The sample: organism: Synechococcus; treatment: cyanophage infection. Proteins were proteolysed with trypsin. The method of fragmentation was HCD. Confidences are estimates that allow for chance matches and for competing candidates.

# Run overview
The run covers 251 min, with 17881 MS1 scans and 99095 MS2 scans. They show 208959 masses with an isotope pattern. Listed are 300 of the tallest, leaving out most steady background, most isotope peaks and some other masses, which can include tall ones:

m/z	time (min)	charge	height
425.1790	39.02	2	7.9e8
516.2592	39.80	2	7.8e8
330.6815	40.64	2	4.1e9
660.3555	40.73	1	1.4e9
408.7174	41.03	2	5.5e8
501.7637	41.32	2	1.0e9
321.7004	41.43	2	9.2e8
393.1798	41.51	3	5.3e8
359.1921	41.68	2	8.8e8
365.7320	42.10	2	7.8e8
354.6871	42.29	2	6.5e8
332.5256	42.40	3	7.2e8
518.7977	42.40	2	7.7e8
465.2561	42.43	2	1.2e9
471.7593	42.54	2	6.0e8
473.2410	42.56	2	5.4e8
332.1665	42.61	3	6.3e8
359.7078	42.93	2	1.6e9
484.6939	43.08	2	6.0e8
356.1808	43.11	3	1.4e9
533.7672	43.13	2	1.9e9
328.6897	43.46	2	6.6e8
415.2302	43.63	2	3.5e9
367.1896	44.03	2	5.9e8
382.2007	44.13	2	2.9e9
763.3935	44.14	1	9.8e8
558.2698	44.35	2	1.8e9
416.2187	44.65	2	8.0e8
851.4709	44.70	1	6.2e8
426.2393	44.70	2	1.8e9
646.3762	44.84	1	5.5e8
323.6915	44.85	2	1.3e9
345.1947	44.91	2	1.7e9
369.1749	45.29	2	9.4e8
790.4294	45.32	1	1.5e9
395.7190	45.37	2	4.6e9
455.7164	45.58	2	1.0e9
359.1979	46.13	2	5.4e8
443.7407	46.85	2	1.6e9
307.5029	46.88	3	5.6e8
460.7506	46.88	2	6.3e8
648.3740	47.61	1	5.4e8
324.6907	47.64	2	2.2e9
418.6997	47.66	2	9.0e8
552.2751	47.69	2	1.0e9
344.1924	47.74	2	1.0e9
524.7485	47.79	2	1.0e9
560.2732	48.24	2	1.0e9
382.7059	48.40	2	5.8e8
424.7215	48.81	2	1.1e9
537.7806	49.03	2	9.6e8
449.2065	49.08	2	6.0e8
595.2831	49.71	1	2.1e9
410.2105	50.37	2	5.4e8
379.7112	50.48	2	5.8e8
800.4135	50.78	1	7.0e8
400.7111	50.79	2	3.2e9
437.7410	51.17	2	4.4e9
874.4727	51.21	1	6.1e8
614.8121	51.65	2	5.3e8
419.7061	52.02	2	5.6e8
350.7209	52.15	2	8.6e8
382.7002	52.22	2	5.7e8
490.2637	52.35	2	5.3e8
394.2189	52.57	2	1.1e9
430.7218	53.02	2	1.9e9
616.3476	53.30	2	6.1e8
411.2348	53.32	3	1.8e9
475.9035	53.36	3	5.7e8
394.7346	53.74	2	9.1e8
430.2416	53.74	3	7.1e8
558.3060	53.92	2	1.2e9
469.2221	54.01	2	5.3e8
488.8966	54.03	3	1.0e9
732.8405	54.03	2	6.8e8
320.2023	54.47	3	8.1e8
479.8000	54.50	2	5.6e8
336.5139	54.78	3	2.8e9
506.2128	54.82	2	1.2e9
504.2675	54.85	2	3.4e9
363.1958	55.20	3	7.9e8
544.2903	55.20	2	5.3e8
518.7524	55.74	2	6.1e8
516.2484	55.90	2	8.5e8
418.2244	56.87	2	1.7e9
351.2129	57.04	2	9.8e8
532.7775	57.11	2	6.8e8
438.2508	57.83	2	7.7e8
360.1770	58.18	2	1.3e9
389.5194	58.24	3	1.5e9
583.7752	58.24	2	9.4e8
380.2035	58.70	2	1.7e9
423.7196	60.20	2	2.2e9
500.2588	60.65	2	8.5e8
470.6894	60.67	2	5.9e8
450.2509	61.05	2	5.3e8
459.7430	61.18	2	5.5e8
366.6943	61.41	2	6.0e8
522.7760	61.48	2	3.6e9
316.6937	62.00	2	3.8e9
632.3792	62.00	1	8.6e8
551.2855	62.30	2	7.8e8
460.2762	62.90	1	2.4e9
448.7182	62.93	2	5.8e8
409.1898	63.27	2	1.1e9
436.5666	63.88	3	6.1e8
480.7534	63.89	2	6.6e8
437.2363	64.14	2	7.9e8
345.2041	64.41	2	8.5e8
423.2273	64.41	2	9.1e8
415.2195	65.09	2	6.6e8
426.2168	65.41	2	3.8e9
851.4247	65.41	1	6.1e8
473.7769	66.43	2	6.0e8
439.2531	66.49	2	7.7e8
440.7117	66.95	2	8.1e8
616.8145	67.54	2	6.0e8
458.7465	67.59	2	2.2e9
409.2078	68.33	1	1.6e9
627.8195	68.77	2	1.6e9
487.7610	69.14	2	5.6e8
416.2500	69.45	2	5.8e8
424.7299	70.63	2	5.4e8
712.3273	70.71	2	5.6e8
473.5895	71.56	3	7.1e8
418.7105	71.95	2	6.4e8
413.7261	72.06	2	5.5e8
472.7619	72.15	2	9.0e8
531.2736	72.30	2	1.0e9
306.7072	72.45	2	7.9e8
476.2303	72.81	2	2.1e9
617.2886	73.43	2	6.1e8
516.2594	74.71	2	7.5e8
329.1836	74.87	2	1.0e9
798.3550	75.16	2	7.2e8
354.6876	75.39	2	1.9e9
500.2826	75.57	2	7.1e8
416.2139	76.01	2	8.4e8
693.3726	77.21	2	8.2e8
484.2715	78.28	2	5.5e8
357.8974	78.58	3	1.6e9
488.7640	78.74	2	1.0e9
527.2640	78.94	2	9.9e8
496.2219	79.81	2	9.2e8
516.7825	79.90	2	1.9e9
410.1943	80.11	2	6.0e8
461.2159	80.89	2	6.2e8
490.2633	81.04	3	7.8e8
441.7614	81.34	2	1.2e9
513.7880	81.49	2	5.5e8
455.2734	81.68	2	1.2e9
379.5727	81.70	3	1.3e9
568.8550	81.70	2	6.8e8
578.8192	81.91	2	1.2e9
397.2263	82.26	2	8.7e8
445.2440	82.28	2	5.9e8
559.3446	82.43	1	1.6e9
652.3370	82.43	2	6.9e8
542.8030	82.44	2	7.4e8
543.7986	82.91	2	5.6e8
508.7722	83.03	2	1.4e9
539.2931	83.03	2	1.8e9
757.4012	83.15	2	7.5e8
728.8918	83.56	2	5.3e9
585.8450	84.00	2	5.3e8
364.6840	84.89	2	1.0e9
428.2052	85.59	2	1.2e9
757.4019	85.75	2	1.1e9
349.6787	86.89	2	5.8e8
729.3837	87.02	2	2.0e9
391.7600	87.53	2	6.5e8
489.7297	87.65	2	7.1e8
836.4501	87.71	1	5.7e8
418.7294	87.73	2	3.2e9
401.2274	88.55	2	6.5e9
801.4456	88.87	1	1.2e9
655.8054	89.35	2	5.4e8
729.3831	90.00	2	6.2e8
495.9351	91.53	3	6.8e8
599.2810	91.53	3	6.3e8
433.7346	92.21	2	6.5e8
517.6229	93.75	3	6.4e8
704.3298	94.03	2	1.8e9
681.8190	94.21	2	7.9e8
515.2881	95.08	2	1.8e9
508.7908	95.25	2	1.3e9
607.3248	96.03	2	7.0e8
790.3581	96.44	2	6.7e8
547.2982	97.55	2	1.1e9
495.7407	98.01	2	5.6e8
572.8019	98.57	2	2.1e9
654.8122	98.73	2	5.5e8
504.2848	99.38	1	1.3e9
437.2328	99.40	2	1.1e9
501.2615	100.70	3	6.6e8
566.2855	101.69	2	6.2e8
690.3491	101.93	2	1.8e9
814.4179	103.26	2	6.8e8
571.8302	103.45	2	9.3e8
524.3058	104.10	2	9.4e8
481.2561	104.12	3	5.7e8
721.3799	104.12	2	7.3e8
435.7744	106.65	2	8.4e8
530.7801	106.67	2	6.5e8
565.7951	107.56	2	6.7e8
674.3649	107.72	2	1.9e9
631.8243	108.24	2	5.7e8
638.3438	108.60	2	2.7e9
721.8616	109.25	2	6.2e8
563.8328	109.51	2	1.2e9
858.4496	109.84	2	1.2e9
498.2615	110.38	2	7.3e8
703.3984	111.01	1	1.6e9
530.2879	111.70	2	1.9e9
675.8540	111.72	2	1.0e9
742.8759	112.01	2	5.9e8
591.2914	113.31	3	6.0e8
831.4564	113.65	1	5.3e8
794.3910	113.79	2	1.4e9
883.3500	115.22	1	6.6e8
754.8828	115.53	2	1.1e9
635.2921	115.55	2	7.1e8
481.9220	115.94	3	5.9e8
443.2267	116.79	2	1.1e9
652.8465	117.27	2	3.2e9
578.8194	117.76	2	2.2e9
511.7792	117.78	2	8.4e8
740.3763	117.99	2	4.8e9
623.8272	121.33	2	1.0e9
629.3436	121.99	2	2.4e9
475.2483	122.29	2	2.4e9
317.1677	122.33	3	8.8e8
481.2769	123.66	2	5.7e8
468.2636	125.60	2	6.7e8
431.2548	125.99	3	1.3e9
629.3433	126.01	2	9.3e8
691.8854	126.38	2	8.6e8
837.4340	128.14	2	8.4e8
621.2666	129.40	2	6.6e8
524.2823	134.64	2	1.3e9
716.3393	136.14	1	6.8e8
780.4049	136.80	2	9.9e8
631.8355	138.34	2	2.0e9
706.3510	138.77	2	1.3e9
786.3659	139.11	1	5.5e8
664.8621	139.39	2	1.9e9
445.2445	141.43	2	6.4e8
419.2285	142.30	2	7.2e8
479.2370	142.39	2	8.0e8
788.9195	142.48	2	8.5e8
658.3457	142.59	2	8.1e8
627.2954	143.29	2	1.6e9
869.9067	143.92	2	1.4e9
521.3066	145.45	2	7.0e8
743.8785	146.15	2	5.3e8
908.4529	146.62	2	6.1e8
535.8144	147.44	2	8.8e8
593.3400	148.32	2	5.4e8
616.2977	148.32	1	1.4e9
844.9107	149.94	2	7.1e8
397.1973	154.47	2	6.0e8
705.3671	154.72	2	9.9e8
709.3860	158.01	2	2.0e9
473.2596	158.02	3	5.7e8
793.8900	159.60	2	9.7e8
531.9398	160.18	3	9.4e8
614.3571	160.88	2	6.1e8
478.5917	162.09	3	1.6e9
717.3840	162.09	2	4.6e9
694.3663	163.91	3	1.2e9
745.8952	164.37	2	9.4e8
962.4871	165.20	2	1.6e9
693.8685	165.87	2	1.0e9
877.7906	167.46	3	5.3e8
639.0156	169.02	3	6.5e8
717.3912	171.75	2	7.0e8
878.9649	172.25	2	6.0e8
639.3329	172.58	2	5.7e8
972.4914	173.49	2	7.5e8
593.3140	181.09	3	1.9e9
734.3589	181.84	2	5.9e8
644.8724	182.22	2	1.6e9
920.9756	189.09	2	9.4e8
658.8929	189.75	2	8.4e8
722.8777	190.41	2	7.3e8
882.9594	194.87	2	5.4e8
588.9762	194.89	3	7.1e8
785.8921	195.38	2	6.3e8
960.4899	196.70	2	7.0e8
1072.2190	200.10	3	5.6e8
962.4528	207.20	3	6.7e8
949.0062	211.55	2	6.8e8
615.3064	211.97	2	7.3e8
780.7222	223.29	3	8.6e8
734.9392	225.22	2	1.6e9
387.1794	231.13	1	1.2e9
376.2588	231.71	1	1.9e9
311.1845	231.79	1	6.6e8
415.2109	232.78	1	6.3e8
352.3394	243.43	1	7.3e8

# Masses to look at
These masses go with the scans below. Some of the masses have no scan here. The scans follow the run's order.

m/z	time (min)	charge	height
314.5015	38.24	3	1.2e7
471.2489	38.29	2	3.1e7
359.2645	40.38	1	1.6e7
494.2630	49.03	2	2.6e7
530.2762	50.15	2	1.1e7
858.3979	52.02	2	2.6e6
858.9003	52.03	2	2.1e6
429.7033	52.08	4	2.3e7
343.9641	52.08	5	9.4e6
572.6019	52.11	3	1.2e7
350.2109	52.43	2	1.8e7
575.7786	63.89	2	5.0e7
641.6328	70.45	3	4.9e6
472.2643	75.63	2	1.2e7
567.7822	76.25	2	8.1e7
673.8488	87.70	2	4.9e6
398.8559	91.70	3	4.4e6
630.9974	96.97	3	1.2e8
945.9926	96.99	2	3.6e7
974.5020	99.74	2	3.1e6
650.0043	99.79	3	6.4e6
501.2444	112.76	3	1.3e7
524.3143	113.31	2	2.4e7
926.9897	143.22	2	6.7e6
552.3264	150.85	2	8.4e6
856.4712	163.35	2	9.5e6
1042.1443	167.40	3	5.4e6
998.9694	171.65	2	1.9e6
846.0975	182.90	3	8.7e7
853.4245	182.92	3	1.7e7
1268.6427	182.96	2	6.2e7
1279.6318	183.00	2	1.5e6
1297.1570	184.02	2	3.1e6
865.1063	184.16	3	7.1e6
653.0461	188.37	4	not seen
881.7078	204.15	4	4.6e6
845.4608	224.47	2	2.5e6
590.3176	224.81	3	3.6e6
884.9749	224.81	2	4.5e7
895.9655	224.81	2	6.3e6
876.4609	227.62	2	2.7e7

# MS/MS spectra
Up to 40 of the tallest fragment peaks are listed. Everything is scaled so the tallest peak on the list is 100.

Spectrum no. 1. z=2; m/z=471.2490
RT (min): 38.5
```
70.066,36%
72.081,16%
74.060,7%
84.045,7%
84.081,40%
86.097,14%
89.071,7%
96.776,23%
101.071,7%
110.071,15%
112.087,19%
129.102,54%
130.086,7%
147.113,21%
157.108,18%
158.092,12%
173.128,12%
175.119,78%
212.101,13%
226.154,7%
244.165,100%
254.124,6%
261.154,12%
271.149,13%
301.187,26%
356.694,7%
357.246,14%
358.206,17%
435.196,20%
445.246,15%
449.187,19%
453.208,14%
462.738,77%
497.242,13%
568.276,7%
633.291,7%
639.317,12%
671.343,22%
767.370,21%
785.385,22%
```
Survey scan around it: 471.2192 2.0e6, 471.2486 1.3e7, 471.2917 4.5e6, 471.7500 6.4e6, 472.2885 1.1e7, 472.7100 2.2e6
Suggested sequence: RNPEAAQR
Est. probability: 99%
Labelled peaks:
y1 175.119
y4 445.246
y6 671.343
y7 785.385
b2 271.149
b4 497.242
b5 568.276
b6 639.317
b7 767.370
y1-H2O 157.108
y1-NH3 158.092
b2-NH3 254.124
precursor-NH3²⁺ 462.738
immonium P 70.066
immonium E-H2O 84.045
immonium Q 101.071
immonium R-NH3 112.087

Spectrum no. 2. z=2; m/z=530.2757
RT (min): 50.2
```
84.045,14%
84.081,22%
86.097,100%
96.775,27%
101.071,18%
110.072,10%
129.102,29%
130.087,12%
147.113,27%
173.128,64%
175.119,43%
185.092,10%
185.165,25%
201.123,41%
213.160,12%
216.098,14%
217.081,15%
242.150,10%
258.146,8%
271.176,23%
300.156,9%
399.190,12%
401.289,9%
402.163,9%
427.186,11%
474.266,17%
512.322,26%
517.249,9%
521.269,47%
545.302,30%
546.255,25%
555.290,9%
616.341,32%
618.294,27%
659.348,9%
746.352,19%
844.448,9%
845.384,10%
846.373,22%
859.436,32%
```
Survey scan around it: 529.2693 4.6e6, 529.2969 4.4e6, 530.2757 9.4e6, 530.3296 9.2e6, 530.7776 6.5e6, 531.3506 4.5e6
Suggested sequence: no reliable match

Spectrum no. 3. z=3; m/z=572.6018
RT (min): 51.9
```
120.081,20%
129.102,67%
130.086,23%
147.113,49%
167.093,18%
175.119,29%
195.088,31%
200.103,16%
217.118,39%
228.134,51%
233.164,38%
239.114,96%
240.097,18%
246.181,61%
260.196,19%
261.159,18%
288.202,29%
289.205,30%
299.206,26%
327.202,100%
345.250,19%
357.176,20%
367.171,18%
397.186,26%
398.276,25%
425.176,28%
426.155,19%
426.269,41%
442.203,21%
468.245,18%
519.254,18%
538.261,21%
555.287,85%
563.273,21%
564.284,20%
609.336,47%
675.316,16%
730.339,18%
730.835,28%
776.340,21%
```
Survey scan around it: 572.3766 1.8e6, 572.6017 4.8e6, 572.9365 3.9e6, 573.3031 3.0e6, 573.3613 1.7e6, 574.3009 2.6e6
Suggested sequence: THQAAC(+57.02)DSVHPDLHK
Est. probability: 90%
Labelled peaks:
y1 147.113
y5 609.336
y12²⁺ 675.316
b2 239.114
b3 367.171
y1-H2O 129.102
y1-NH3 130.086
y13-H2O²⁺ 730.339
y13-NH3²⁺ 730.835
b14-H2O²⁺ 776.340

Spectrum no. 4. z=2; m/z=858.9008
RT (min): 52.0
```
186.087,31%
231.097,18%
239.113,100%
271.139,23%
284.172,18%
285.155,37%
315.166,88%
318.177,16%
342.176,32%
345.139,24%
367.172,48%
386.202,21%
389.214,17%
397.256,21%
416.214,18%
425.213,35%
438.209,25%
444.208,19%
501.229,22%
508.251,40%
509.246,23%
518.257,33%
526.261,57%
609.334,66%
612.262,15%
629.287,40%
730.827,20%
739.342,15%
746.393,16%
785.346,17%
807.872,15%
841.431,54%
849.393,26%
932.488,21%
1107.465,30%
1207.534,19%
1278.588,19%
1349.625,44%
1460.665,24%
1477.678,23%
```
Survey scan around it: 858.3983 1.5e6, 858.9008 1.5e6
Suggested sequence: THQAAC(+57.02)DSVHPDLHK isolated at M+1
Est. probability: 99%
Labelled peaks:
y2 284.172
y3 397.256
y5 609.334
y6 746.393
y8 932.488
y11 1278.588
y12 1349.625
y13 1477.678
y13²⁺ 739.342
y14²⁺ 807.872
b2 239.113
b3 367.172
b4 438.209
b5 509.246
b10 1107.465
b14²⁺ 785.346
y13-NH3 1460.665
y13-NH3²⁺ 730.827
precursor-H2O²⁺ 849.393
internal QAA 271.139

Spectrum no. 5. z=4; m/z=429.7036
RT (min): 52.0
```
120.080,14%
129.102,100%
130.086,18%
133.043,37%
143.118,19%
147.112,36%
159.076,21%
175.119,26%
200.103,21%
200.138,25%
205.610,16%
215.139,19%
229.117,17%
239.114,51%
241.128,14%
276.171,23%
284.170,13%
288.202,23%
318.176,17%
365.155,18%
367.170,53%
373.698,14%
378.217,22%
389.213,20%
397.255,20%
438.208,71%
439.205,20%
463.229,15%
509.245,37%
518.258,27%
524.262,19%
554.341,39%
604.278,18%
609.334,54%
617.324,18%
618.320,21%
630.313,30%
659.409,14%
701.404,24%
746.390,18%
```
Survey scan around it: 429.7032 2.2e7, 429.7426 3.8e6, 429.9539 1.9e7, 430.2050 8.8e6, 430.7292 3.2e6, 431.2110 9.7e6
The same neutral mass as scan 3, at another charge and at about the same time. Recurring here: that scan's b2, b3, y1 and y5.
Suggested sequence: THQAAC(+57.02)DSVHPDLHK
Est. probability: 99%
Labelled peaks:
y1 147.112
y2 284.170
y3 397.255
y5 609.334
y6 746.390
y6²⁺ 373.698
y9²⁺ 524.262
y10²⁺ 604.278
b2 239.114
b3 367.170
b4 438.208
b5 509.245
y1-H2O 129.102
y1-NH3 130.086
internal HPDL 463.229
immonium C(cam) 133.043

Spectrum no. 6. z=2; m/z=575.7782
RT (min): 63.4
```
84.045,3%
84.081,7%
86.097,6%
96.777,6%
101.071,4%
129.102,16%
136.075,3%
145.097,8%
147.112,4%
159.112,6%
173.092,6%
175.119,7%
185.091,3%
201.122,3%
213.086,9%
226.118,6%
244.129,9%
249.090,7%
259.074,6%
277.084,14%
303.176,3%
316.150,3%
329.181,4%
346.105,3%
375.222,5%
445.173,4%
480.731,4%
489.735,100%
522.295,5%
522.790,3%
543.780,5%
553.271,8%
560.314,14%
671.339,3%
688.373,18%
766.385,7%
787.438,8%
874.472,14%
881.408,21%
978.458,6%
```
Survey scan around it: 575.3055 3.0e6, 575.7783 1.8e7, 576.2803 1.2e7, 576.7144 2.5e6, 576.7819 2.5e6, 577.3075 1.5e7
Suggested sequence: M(+15.99)ESVQGSIQR
Est. probability: 99%
Labelled peaks:
y1 175.119
y2 303.176
y5 560.314
y6 688.373
y7 787.438
y8 874.472
b2 277.084
y6-NH3 671.339
b2-CH4SO 213.086
b2-H2O 259.074
b3-H2O 346.105
b4-H2O 445.173
a2 249.090
precursor-CH4SO²⁺ 543.780
internal ESV 316.150
internal SIQ 329.181
immonium E-H2O 84.045
immonium L/I 86.097
immonium Q 101.071

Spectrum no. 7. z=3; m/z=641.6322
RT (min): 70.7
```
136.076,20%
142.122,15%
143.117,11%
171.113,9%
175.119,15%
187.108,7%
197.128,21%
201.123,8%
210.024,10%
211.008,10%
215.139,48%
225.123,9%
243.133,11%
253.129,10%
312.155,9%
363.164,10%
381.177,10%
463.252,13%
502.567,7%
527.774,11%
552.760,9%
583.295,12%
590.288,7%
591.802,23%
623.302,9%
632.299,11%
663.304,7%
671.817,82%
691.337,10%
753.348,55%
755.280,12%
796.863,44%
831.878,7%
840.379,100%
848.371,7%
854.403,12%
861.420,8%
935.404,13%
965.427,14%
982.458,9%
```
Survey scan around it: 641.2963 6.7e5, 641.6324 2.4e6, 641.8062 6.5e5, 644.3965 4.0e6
Suggested sequence: ELSSYC(+57.02)QESVRPSHSR isolated at M+1
Est. probability: 99%
Labelled peaks:
y1 175.119
y5 583.295
y8²⁺ 463.252
y9²⁺ 527.774
y10²⁺ 591.802
y11²⁺ 671.817
y12²⁺ 753.348
y13²⁺ 796.863
y14²⁺ 840.379
b2 243.133
y11-NH3²⁺ 663.304
b2-H2O 225.123
b3-H2O 312.155
a2 215.139
internal SV 187.108
internal LS 201.123
immonium Y 136.076

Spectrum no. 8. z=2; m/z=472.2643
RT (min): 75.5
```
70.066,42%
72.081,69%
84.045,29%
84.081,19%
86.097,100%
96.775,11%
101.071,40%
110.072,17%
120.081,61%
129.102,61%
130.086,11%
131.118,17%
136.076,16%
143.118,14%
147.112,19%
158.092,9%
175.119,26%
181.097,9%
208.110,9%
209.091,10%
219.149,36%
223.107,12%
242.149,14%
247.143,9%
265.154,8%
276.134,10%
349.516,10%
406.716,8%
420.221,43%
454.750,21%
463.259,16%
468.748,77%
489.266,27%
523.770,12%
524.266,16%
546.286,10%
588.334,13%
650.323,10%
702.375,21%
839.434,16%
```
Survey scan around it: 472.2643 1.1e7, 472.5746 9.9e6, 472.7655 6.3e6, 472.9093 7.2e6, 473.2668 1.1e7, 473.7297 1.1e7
Suggested sequence: QNIVN(+0.98)NIK
Est. probability: 30%
Other possibilities: QINVN(+0.98)NIK (confidence 20%); QNIVNN(+0.98)IK (confidence 10%)
Labelled peaks (first sequence):
y1 147.112
y4 489.266
y5 588.334
y1-H2O 129.102
y1-NH3 130.086
a1 101.071
precursor-H2O²⁺ 463.259
immonium V 72.081
immonium Q-NH3 84.045
immonium K-NH3 84.081
immonium L/I 86.097

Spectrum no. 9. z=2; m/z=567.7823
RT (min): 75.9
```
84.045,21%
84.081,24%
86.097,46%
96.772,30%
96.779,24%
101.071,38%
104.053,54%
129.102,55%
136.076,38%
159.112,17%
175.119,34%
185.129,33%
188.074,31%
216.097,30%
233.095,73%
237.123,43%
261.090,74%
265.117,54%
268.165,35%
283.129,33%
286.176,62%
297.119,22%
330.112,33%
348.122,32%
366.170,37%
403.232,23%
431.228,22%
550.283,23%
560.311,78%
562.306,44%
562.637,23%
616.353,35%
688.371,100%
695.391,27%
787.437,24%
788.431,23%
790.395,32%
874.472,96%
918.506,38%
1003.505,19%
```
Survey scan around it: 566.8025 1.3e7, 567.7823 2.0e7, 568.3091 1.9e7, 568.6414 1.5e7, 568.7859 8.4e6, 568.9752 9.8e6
Compared with scan 6, this peptide measures about 15.99 Da lighter. Shared peaks include scan 6's y1, y5, y6, y7 and y8. Shifted by that mass: that scan's b2 to 261.090.
Suggested sequence: MESVQGSIQR
Est. probability: 99%
Labelled peaks:
y1 175.119
y5 560.311
y6 688.371
y7 787.437
y8 874.472
y9 1003.505
b2 261.090
b3 348.122
b3-H2O 330.112
a2 233.095
immonium E-H2O 84.045
immonium L/I 86.097
immonium Q 101.071
immonium M 104.053

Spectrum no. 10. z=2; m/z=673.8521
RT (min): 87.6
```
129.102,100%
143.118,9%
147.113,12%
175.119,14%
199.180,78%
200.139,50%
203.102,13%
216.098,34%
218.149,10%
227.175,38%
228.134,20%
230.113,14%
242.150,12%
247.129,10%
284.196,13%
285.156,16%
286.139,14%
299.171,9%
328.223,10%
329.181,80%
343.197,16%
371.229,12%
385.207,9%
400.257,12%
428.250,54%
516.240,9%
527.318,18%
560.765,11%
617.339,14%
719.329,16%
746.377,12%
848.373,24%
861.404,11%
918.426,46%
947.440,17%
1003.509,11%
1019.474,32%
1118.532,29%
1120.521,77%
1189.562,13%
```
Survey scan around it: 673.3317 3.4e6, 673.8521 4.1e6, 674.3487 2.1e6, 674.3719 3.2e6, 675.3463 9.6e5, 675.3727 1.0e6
Suggested sequence: LITTGDESQNIR
Est. probability: 99%
Labelled peaks:
y1 175.119
y5 617.339
y6 746.377
y7 861.404
y8 918.426
y9 1019.474
y10 1120.521
y10²⁺ 560.765
b2 227.175
b3 328.223
a2 199.180

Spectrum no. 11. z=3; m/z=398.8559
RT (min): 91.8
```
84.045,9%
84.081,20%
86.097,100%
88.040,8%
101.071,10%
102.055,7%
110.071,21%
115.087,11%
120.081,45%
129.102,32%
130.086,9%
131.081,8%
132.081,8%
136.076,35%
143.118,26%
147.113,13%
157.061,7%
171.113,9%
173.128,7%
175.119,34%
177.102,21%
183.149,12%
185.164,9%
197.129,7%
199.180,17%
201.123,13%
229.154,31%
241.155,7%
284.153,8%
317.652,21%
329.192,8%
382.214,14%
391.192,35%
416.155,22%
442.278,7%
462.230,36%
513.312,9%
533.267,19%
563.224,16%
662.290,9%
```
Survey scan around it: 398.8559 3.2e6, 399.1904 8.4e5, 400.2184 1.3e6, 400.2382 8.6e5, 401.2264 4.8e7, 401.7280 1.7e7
Suggested sequence: DYHFVAASER
Est. probability: 99%
Labelled peaks:
y1 175.119
y3 391.192
y4 462.230
y5 533.267
b3 416.155
b4 563.224
b5 662.290
a1 88.040
immonium E-H2O 84.045
immonium E 102.055
immonium H 110.071
immonium F 120.081
immonium Y 136.076

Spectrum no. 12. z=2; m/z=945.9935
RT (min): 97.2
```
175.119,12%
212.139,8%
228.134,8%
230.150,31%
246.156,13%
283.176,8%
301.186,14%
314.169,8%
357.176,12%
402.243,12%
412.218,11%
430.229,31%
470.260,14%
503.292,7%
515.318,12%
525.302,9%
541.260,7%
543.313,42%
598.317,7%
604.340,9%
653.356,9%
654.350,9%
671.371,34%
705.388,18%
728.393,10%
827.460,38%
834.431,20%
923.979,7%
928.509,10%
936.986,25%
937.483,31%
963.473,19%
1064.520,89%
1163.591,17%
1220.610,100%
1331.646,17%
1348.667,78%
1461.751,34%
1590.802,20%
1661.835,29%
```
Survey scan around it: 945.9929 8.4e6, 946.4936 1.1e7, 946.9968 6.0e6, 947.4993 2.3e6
Suggested sequence: TKAEIQGVTEETTTGVAR
Est. probability: 99%
Labelled peaks:
y1 175.119
y2 246.156
y4 402.243
y5 503.292
y6 604.340
y7 705.388
y8 834.431
y9 963.473
y10 1064.520
y11 1163.591
y12 1220.610
y13 1348.667
y14 1461.751
y15 1590.802
y16 1661.835
b2 230.150
b3 301.186
b4 430.229
b5 543.313
b6 671.371
b7 728.393
b8 827.460
b9 928.509
y13-NH3 1331.646
b2-H2O 212.139
b3-H2O 283.176
b4-H2O 412.218
b5-H2O 525.302
b6-H2O 653.356
b6-NH3 654.350
a5 515.318
precursor-H2O²⁺ 936.986
precursor-NH3²⁺ 937.483
internal GVA 228.134
internal AEI 314.169

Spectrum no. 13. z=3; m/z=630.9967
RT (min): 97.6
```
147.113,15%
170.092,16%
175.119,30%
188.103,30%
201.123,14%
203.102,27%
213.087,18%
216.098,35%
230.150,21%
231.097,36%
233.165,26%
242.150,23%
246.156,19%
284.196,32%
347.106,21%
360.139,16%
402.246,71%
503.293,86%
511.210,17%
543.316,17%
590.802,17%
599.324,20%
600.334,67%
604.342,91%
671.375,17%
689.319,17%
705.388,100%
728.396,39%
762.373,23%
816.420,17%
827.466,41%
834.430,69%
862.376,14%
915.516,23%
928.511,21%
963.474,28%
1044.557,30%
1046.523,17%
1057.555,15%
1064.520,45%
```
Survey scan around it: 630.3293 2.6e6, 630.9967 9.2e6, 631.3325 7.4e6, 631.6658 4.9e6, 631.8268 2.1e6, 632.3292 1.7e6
Same neutral mass as scan 12, in a different charge state and at about the same time. The peaks in common include that scan's y2, y4, y5, y6, y7, y8, y9 and y10.
Suggested sequence: TKAEIQGVTEETTTGVAR
Est. probability: 99%
Labelled peaks:
y1 175.119
y2 246.156
y4 402.246
y5 503.293
y6 604.342
y7 705.388
y8 834.430
y9 963.474
y10 1064.520
b2 230.150
b5 543.316
b6 671.375
b7 728.396
b8 827.466
b9 928.511
b10 1057.555
y8-H2O 816.420
y10-H2O 1046.523
internal VT 201.123
internal TT 203.102
internal TE-H2O 213.087
internal TE 231.097
internal IQ 242.150
internal TEE 360.139

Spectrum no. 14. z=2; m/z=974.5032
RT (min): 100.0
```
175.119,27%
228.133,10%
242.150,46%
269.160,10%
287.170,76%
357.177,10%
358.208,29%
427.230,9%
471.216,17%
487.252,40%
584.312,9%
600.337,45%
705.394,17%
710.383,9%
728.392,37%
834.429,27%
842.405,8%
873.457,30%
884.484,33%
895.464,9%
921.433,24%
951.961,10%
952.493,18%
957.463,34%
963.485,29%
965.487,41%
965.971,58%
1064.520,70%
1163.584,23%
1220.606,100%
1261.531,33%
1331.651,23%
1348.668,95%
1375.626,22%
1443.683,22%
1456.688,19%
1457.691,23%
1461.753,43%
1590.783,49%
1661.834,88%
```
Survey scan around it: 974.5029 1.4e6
Compared with scan 12, the neutral mass is about 57.02 Da heavier. Shared peaks include that scan's y9, y10, y11, y12, y13, y14, y15 and y16. Shifted by that mass: that scan's b2 to 287.170, b3 to 358.208, b4 to 487.252, b5 to 600.337, b6 to 728.392.
Suggested sequence: (+57.02)-TKAEIQGVTEETTTGVAR
Est. probability: 90%
Labelled peaks:
y1 175.119
y7 705.394
y8 834.429
y9 963.485
y10 1064.520
y11 1163.584
y12 1220.606
y13 1348.668
y14 1461.753
y15 1590.783
y16 1661.834
y17²⁺ 895.464
b2 287.170
b3 358.208
b4 487.252
b5 600.337
b6 728.392
b8 884.484
y13-NH3 1331.651
b2-H2O 269.160
b6-H2O 710.383
precursor-H2O²⁺ 965.487
internal GVA 228.133
internal IQ 242.150

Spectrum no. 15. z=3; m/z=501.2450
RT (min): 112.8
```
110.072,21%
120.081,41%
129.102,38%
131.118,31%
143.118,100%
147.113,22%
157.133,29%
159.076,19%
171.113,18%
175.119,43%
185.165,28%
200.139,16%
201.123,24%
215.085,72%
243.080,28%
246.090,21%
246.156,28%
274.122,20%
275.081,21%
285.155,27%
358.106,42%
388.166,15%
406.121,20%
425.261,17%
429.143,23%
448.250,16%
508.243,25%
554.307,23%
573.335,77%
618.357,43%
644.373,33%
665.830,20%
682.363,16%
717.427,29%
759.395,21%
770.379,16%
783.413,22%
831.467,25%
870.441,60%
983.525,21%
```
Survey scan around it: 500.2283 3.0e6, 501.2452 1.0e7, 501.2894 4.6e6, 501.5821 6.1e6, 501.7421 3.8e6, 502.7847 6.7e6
Suggested sequence: LC(+57.02)NMISTQELHR
Est. probability: 99%
Labelled peaks:
y1 175.119
y3 425.261
y4 554.307
y5 682.363
y6 783.413
y7 870.441
y8 983.525
b2 274.122
b3 388.166
internal C(+57.02)NM 406.121
immonium H 110.072

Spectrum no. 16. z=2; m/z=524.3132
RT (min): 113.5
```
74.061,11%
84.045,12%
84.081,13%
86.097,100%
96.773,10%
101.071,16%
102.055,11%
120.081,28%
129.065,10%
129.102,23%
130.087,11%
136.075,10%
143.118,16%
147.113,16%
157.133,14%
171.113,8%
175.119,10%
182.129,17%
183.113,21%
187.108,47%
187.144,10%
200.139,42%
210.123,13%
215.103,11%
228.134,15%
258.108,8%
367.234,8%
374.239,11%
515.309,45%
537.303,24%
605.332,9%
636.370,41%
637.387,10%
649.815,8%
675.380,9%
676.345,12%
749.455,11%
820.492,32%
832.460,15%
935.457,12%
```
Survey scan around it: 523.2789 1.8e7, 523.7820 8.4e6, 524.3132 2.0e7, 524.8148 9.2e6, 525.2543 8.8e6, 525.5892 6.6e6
Suggested sequence: QVAIVYAGVK
Est. probability: 99%
Labelled peaks:
y1 147.113
y4 374.239
y5 537.303
y6 636.370
y7 749.455
y8 820.492
b2 228.134
y1-H2O 129.102
y1-NH3 130.087
b2-H2O 210.123
a1 101.071
a2 200.139
precursor-H2O²⁺ 515.309
internal AG 129.065
internal VA-CO 143.118
internal VA 171.113
immonium Q-NH3 84.045
immonium K-NH3 84.081
immonium L/I 86.097
immonium Y 136.075

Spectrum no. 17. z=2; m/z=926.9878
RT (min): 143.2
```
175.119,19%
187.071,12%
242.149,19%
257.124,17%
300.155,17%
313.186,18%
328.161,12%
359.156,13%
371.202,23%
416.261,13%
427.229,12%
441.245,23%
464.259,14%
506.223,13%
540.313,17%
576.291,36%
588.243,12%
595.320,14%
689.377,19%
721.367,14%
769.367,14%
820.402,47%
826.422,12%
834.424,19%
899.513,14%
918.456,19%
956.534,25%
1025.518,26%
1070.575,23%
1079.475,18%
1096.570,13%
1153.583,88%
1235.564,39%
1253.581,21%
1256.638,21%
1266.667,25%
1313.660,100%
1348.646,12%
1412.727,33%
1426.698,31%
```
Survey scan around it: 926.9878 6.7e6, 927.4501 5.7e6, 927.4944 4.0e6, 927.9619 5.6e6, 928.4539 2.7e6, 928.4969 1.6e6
Suggested sequence: IAQQVGGENGPIIC(+57.02)GLAR
Est. probability: 99%
Labelled peaks:
y1 175.119
y4 416.261
y5 576.291
y6 689.377
y8 899.513
y9 956.534
y10 1070.575
y12 1256.638
y13 1313.660
y14 1412.727
b3 313.186
b4 441.245
b5 540.313
internal GLA 242.149
internal AQQ 328.161
internal AQQV 427.229
Looks chimeric with: GELQC(+57.02)IGATTLDEYRK, charge 2, m/z 927.45; its peaks: b2 187.071, b3 300.155, b5 588.243, y4 595.320, y8 1025.518, y10 1153.583, y11 1266.667, y12 1426.698

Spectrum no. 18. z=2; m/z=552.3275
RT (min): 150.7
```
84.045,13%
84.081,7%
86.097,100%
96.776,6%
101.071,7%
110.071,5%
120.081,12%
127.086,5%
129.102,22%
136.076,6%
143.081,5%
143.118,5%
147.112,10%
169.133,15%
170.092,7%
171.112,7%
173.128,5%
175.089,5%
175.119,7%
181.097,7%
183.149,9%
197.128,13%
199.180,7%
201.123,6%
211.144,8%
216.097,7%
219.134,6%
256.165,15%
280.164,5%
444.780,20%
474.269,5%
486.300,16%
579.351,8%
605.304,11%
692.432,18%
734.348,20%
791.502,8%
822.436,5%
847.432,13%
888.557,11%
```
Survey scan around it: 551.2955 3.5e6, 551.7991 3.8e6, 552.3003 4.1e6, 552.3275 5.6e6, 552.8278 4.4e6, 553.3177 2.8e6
Suggested sequence: GGTPVIFLTAK
Est. probability: 99%
Labelled peaks:
y1 147.112
y5 579.351
y6 692.432
y7 791.502
y8 888.557
y8²⁺ 444.780
b3 216.097
y1-H2O 129.102
y2-NH3 201.123
y9-H2O²⁺ 486.300
internal PV-CO 169.133
internal PV 197.128
immonium K-NH3 84.081
immonium L/I 86.097
immonium F 120.081

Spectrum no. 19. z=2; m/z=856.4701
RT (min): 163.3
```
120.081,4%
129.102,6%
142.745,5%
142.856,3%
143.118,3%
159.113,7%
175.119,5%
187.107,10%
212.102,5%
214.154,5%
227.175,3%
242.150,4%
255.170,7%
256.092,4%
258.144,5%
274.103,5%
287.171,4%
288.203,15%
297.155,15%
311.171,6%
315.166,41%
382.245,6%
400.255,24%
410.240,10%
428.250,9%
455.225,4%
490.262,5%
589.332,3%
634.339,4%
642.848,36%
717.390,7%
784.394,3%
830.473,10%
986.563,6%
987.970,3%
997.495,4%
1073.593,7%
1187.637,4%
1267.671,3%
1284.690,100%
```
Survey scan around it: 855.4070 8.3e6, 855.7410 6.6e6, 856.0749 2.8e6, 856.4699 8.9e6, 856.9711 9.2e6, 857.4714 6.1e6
Suggested sequence: SVAGIPNSGVIQVSDLR
Est. probability: 99%
Labelled peaks:
y1 175.119
y2 288.203
y4 490.262
y5 589.332
y6 717.390
y7 830.473
y9 986.563
y10 1073.593
y11 1187.637
y12 1284.690
y12²⁺ 642.848
b2 187.107
b3 258.144
b4 315.166
b5 428.250
y12-NH3 1267.671
y12-NH3²⁺ 634.339
b4-H2O 297.155
b5-H2O 410.240
a2 159.113
a4 287.171
a5 400.255
internal PN 212.102
internal IQ-CO 214.154
internal IQ 242.150
internal PNSGV 455.225

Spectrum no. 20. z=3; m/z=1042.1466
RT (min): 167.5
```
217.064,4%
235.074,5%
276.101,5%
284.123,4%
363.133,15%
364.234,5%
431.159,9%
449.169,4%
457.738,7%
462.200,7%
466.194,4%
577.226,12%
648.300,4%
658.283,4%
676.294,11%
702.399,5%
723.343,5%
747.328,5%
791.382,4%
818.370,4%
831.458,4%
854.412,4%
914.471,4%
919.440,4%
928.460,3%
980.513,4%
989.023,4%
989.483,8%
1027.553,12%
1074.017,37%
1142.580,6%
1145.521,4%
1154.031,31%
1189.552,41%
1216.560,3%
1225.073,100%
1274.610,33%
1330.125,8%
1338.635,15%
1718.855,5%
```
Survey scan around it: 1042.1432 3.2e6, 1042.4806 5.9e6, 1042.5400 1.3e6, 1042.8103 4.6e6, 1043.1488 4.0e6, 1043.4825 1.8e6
Suggested sequence: DVSM(+15.99)QVAAC(+57.02)PNVEYVSTDDIPDEIRER
Est. probability: 90%
Labelled peaks:
y5 702.399
y7 914.471
y7²⁺ 457.738
y8 1027.553
y9 1142.580
y12²⁺ 723.343
y14²⁺ 854.412
y18²⁺ 1074.017
y19²⁺ 1154.031
y20²⁺ 1189.552
y21²⁺ 1225.073
y22²⁺ 1274.610
y23²⁺ 1338.635
b4 449.169
b5 577.226
b6 676.294
b7 747.328
b8 818.370
y19-NH3²⁺ 1145.521
y21-NH3²⁺ 1216.560
y23-NH3²⁺ 1330.125
b3-H2O 284.123
b4-H2O 431.159
b6-H2O 658.283
a6 648.300
internal SM(+15.99)-H2O 217.064
internal SM(+15.99) 235.074
internal M(+15.99)Q 276.101
internal SM(+15.99)Q 363.133
internal VSM(+15.99)Q 462.200

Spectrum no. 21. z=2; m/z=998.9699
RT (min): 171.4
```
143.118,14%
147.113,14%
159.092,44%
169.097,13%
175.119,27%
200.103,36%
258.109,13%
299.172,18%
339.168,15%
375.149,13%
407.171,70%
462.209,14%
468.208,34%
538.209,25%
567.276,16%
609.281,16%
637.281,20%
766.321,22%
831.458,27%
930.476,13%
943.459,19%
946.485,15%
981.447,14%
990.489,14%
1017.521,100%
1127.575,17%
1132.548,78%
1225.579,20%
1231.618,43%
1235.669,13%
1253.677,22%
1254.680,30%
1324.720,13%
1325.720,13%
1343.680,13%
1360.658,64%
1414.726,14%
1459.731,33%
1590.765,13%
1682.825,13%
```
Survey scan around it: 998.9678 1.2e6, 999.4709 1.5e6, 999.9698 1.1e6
Suggested sequence: YGWMVEVDPTSADQTAVK
Est. probability: 90%
Labelled peaks:
y1 147.113
y10 1017.521
y11 1132.548
y12 1231.618
y13 1360.658
y14 1459.731
y15 1590.765
b3 407.171
b4 538.209
b5 637.281
b6 766.321
a5 609.281
internal GWM 375.149
immonium W 159.092

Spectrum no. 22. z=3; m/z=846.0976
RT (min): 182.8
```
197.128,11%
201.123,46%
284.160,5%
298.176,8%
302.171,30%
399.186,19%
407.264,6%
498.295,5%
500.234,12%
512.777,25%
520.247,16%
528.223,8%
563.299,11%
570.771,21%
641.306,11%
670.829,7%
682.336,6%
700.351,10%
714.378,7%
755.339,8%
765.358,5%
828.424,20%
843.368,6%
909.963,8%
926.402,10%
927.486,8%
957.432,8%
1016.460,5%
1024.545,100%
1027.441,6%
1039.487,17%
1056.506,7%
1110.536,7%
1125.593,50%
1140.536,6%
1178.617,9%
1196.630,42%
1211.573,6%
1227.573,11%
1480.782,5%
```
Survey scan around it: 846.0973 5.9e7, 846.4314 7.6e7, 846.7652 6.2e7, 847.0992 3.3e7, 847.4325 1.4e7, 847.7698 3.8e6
Suggested sequence: TVTPVSDPC(+57.02)VGNLATPVNSGYFIK
Est. probability: 99%
Labelled peaks:
y3 407.264
y6 714.378
y7 828.424
y8 927.486
y9 1024.545
y9²⁺ 512.777
y10 1125.593
y10²⁺ 563.299
y11 1196.630
y14 1480.782
b2 201.123
b3 302.171
b5 498.295
b7 700.351
b9 957.432
b10 1056.506
b12 1227.573
y11-H2O 1178.617
y17-H2O²⁺ 909.963
b3-H2O 284.160
b7-H2O 682.336
internal PV 197.128
internal VTP 298.176
internal PVSD 399.186
internal PC(+57.02)VGN 528.223
internal PC(+57.02)VGNL 641.306

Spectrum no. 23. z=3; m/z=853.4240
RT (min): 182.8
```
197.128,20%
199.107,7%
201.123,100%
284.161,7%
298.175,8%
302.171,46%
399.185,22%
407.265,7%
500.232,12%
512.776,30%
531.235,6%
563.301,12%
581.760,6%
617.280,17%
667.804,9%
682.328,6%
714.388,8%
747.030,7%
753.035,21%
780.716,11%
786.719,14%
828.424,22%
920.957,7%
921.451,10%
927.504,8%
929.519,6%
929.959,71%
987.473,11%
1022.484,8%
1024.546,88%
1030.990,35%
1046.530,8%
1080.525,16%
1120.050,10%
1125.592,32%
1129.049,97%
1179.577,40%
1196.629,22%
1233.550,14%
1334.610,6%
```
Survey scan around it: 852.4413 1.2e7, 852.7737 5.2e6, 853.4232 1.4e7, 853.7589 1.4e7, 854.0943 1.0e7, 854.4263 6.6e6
Relative to scan 22, the neutral mass is about 21.98 Da heavier. Shared peaks include that scan's y3, y6, y7, y9, y9²⁺, y10, y10²⁺ and y11.
Suggested sequence: TVTPVSDPC(+57.02)VGNLATPVNSGYFIK with a sodium ion in place of a proton (+21.982 Da); the site is not settled
Est. probability: 90%
Labelled peaks:
y3 407.265
y6 714.388
y7 828.424
y9 1024.546
y9²⁺ 512.776
y10 1125.592
y10²⁺ 563.301
y11 1196.629
y18²⁺ 987.473
y19²⁺ 1030.990
y20²⁺ 1080.525
y21²⁺ 1129.049
y21³⁺ 753.035
y22²⁺ 1179.577
y22³⁺ 786.719
b2 201.123
b3 302.171
y19-NH3²⁺ 1022.484
y21-H2O²⁺ 1120.050
b3-H2O 284.161
internal PV 197.128
internal TP 199.107
internal VTP 298.175

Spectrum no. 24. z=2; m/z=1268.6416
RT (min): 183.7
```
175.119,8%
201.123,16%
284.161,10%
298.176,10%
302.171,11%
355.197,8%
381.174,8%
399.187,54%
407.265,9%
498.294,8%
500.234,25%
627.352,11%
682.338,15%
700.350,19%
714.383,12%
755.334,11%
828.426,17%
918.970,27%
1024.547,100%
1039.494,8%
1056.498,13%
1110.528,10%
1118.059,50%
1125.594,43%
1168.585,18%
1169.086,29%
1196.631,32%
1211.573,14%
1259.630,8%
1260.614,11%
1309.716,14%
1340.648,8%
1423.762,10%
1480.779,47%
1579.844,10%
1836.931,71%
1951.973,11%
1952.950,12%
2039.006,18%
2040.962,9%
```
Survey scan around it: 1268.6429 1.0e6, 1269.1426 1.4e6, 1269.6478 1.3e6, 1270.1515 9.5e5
Same neutral mass as scan 22, at another charge. Shared peaks include scan 22's b10, y3, y6, y7, y9, y10, y11 and y14.
Suggested sequence: TVTPVSDPC(+57.02)VGNLATPVNSGYFIK
Est. probability: 99%
Labelled peaks:
y3 407.265
y5 627.352
y6 714.383
y7 828.426
y9 1024.547
y10 1125.594
y11 1196.631
y12 1309.716
y13 1423.762
y14 1480.779
y15 1579.844
y17 1836.931
y17²⁺ 918.970
y18 1951.973
y19 2039.006
y21²⁺ 1118.059
y22²⁺ 1168.585
b2 201.123
b3 302.171
b5 498.294
b7 700.350
b10 1056.498
b13 1340.648
b3-H2O 284.161
b7-H2O 682.338
precursor-H2O²⁺ 1259.630
internal VTP 298.176
internal PVSD 399.187
y22²⁺ M+1 1169.086

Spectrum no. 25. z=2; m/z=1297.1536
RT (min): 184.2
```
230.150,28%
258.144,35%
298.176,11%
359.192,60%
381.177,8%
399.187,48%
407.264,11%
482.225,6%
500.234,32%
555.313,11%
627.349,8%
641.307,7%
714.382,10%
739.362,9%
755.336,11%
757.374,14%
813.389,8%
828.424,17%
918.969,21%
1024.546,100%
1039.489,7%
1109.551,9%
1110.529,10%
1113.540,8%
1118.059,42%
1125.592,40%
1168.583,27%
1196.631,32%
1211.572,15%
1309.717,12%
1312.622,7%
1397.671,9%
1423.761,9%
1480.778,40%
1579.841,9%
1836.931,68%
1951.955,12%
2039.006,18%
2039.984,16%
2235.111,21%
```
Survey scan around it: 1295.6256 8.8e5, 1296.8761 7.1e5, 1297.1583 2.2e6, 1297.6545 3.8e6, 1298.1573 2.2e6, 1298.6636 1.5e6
Against scan 22, this peptide measures about 57.02 Da heavier. The peaks in common include that scan's y3, y6, y7, y9, y10, y11 and y14. Moved by the same mass: scan 22's b2 to 258.144, b3 to 359.192, b5 to 555.313, b7 to 757.374.
Suggested sequence: (+57.02)-TVTPVSDPC(+57.02)VGNLATPVNSGYFIK
Est. probability: 65%
Labelled peaks:
y3 407.264
y5 627.349
y6 714.382
y7 828.424
y9 1024.546
y10 1125.592
y11 1196.631
y12 1309.717
y13 1423.761
y14 1480.778
y15 1579.841
y17 1836.931
y17²⁺ 918.969
y18 1951.955
y19 2039.006
y21 2235.111
y21²⁺ 1118.059
y22²⁺ 1168.583
b2 258.144
b3 359.192
b5 555.313
b7 757.374
b13 1397.671
y21-NH3²⁺ 1109.551
b7-H2O 739.362
a2 230.150
internal VTP 298.176
internal PVSD 399.187
internal PC(+57.02)VGNL 641.307

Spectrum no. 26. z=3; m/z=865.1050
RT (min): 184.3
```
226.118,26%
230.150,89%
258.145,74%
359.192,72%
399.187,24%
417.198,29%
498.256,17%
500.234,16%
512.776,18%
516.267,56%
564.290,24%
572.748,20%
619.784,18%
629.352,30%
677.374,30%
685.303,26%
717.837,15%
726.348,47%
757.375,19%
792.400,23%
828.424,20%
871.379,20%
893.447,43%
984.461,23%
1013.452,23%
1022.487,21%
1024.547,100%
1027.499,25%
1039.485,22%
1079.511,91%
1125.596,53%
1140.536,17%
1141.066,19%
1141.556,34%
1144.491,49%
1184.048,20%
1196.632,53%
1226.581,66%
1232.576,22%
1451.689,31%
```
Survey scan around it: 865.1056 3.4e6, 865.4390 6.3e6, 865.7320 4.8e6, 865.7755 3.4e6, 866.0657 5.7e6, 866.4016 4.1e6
Suggested sequence: (+57.02)-TVTPVSDPC(+57.02)VGNLATPVNSGYFIK
Est. probability: 35%
Labelled peaks:
y7 828.424
y9 1024.547
y9²⁺ 512.776
y10 1125.596
y11 1196.632
b2 258.145
b3 359.192
b7 757.375
b14-NH3 1451.689
a2 230.150
internal PVSD 399.187

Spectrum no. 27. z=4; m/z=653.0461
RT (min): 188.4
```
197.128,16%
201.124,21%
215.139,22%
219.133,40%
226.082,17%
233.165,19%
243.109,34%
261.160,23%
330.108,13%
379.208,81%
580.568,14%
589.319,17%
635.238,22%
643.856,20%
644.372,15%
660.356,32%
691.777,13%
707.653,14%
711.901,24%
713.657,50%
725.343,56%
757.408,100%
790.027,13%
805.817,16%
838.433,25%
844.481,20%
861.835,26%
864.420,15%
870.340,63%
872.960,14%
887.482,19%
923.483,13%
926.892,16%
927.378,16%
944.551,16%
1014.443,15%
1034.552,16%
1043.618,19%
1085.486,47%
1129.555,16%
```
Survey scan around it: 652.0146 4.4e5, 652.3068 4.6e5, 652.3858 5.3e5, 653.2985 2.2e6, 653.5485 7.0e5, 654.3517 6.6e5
Suggested sequence: NQIDPGDGEDRDLFELPAEELAK plus a calcium ion in place of two protons (+37.947 Da), site not determined
Est. probability: 40%
Labelled peaks:
y5 589.319
y6 660.356
y7 757.408
y7²⁺ 379.208
y19³⁺ 713.657
b2 243.109
b14²⁺ 805.817
b15²⁺ 870.340
b16²⁺ 926.892
y2-NH3 201.124
b2-NH3 226.082
b15-NH3²⁺ 861.835
internal LF-CO 233.165
internal LF 261.160

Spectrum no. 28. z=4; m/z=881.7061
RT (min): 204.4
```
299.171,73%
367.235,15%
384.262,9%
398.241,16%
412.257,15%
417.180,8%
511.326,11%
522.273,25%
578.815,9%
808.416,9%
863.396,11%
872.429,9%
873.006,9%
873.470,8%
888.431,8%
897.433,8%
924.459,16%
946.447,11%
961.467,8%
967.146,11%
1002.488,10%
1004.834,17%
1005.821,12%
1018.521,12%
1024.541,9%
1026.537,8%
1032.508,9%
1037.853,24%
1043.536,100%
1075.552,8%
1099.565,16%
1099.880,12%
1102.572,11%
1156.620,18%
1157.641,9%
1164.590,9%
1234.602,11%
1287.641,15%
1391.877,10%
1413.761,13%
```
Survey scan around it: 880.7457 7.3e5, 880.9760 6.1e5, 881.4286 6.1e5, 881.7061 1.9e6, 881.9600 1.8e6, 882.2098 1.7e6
Suggested sequence: INAIVIEGEQEAHDNYISLGSLIPDQKDELAK isolated at M+1
Est. probability: 85%
Other possibilities: INAIVIEGEQEAHDN(+0.98)YISLGSLIPDQKDELAK (confidence 5%)
Labelled peaks (first sequence):
y9 1043.536
y9²⁺ 522.273
y10 1156.620
y10²⁺ 578.815
y13 1413.761
y26³⁺ 967.146
y27³⁺ 1004.834
y28³⁺ 1037.853
y29³⁺ 1075.552
b3 299.171
b4 412.257
b5 511.326
b30³⁺ 1102.572
a4 384.262
internal NAIV 398.241

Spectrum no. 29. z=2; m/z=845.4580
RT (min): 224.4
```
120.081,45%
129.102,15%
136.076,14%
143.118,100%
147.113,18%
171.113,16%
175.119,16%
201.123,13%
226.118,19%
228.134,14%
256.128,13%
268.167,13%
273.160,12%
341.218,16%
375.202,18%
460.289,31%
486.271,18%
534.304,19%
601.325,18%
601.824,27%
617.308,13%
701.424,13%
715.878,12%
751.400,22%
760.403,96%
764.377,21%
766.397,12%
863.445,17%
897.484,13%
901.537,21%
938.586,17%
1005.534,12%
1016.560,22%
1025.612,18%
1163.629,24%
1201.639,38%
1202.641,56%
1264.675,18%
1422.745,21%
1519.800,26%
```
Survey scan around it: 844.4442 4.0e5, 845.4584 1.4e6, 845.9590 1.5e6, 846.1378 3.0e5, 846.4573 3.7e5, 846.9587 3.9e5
Suggested sequence: (+57.02)-LPGTTFDSLLQEALK
Est. probability: 85%
Labelled peaks:
y1 147.113
y6 701.424
y8 901.537
y9 1016.560
y10 1163.629
y11 1264.675
y13 1422.745
y14 1519.800
y14²⁺ 760.403
b1 171.113
b2 268.167
y1-H2O 129.102
y14-H2O²⁺ 751.400
a1 143.118
internal SL 201.123
internal PGT 256.128
immonium F 120.081

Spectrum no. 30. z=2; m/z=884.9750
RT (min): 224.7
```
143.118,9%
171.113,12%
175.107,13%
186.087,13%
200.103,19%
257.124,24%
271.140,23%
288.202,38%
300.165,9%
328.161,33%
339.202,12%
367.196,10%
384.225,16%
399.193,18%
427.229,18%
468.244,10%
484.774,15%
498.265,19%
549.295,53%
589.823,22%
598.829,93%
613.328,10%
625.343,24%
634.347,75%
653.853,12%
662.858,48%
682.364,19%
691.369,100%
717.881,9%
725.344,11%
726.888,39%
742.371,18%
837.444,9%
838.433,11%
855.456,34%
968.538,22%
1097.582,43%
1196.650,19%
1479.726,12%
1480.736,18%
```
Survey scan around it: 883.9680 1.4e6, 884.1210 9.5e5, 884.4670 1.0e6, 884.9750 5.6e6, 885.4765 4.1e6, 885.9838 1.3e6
Suggested sequence: QAAITQEILEVAGGAAAVG
Est. probability: 99%
Labelled peaks:
y2 175.107
b2 200.103
b3 271.140
b4 384.225
b6 613.328
b7 742.371
b8 855.456
b9 968.538
b10 1097.582
b11 1196.650
b4-NH3 367.196
b5-NH3 468.244
b7-NH3 725.344
b8-H2O 837.444
b8-NH3 838.433
internal AGG 186.087
internal AGGA 257.124

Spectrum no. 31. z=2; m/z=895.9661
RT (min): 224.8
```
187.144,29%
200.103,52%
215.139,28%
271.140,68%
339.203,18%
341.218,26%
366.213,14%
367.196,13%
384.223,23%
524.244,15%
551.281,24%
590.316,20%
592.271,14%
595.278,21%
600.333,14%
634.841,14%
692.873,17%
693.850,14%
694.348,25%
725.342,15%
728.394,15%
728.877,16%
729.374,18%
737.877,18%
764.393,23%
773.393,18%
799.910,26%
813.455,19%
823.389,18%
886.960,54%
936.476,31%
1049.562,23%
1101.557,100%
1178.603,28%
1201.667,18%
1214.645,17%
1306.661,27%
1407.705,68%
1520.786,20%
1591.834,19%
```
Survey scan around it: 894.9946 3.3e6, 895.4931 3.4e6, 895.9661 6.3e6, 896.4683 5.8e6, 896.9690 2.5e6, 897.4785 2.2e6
Suggested sequence: unidentified

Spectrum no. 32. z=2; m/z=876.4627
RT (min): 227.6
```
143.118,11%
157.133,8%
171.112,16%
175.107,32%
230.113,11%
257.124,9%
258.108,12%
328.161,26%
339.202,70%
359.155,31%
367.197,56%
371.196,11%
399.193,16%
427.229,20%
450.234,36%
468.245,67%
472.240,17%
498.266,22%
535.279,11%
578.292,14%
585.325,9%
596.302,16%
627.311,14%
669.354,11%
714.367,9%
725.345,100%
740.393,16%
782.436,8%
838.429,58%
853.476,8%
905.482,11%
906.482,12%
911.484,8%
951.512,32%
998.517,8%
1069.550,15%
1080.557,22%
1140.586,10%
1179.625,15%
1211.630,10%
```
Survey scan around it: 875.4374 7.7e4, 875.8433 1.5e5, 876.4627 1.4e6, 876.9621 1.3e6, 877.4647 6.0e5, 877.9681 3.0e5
Compared with scan 30, this peptide measures about 17.02 Da lighter. Shared peaks include that scan's y2. Shifted by that mass: that scan's b4 to 367.197, b6 to 596.302, b7 to 725.345, b8 to 838.429, b9 to 951.512.
Suggested sequence: (-17.03)-QAAITQEILEVAGGAAAVG
Est. probability: 99%
Labelled peaks:
y2 175.107
b4 367.197
b5 468.245
b6 596.302
b7 725.345
b8 838.429
b9 951.512
b10 1080.557
b11 1179.625
b5-H2O 450.234
b6-H2O 578.292
a4 339.202
internal VA-CO 143.118
internal VA 171.112
internal TQ 230.113
internal AGGA 257.124
internal QE 258.108
internal TQE 359.155
internal ITQE 472.240

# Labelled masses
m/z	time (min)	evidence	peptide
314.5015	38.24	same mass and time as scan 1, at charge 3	RNPEAAQR
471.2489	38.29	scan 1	RNPEAAQR
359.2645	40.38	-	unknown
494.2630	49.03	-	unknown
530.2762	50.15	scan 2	unknown
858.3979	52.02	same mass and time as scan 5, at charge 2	THQAAC(+57.02)DSVHPDLHK
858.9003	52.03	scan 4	THQAAC(+57.02)DSVHPDLHK isolated at M+1
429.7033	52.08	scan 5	THQAAC(+57.02)DSVHPDLHK
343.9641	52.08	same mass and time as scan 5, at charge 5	THQAAC(+57.02)DSVHPDLHK
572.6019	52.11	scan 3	THQAAC(+57.02)DSVHPDLHK
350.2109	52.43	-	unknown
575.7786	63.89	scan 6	M(+15.99)ESVQGSIQR
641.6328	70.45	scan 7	ELSSYC(+57.02)QESVRPSHSR isolated at M+1
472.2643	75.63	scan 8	QNIVN(+0.98)NIK (only a guess)
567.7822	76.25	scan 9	MESVQGSIQR
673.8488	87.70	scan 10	LITTGDESQNIR
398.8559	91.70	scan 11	DYHFVAASER
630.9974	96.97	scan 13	TKAEIQGVTEETTTGVAR
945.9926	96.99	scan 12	TKAEIQGVTEETTTGVAR
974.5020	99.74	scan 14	(+57.02)-TKAEIQGVTEETTTGVAR
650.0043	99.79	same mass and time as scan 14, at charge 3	(+57.02)-TKAEIQGVTEETTTGVAR
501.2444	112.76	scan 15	LC(+57.02)NMISTQELHR
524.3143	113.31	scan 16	QVAIVYAGVK
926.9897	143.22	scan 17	IAQQVGGENGPIIC(+57.02)GLAR
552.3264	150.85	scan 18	GGTPVIFLTAK
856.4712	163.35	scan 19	SVAGIPNSGVIQVSDLR
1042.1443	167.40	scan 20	DVSM(+15.99)QVAAC(+57.02)PNVEYVSTDDIPDEIRER
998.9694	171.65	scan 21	YGWMVEVDPTSADQTAVK
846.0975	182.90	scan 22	TVTPVSDPC(+57.02)VGNLATPVNSGYFIK
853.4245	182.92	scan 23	TVTPVSDPC(+57.02)VGNLATPVNSGYFIK plus a sodium ion in place of a proton (+21.982 Da), site not determined
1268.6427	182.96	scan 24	TVTPVSDPC(+57.02)VGNLATPVNSGYFIK
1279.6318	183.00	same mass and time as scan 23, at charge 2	TVTPVSDPC(+57.02)VGNLATPVNSGYFIK and a sodium ion in place of a proton (+21.982 Da), position not fixed by the fragments
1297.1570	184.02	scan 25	(+57.02)-TVTPVSDPC(+57.02)VGNLATPVNSGYFIK (uncertain)
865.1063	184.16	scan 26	(+57.02)-TVTPVSDPC(+57.02)VGNLATPVNSGYFIK (only a guess)
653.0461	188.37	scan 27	NQIDPGDGEDRDLFELPAEELAK and a calcium ion in place of two protons (+37.947 Da), position not fixed by the fragments (only a guess)
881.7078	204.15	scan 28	INAIVIEGEQEAHDNYISLGSLIPDQKDELAK isolated at M+1
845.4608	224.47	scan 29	(+57.02)-LPGTTFDSLLQEALK
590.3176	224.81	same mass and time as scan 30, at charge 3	QAAITQEILEVAGGAAAVG
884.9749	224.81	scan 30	QAAITQEILEVAGGAAAVG
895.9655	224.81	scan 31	unknown
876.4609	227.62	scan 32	(-17.03)-QAAITQEILEVAGGAAAVG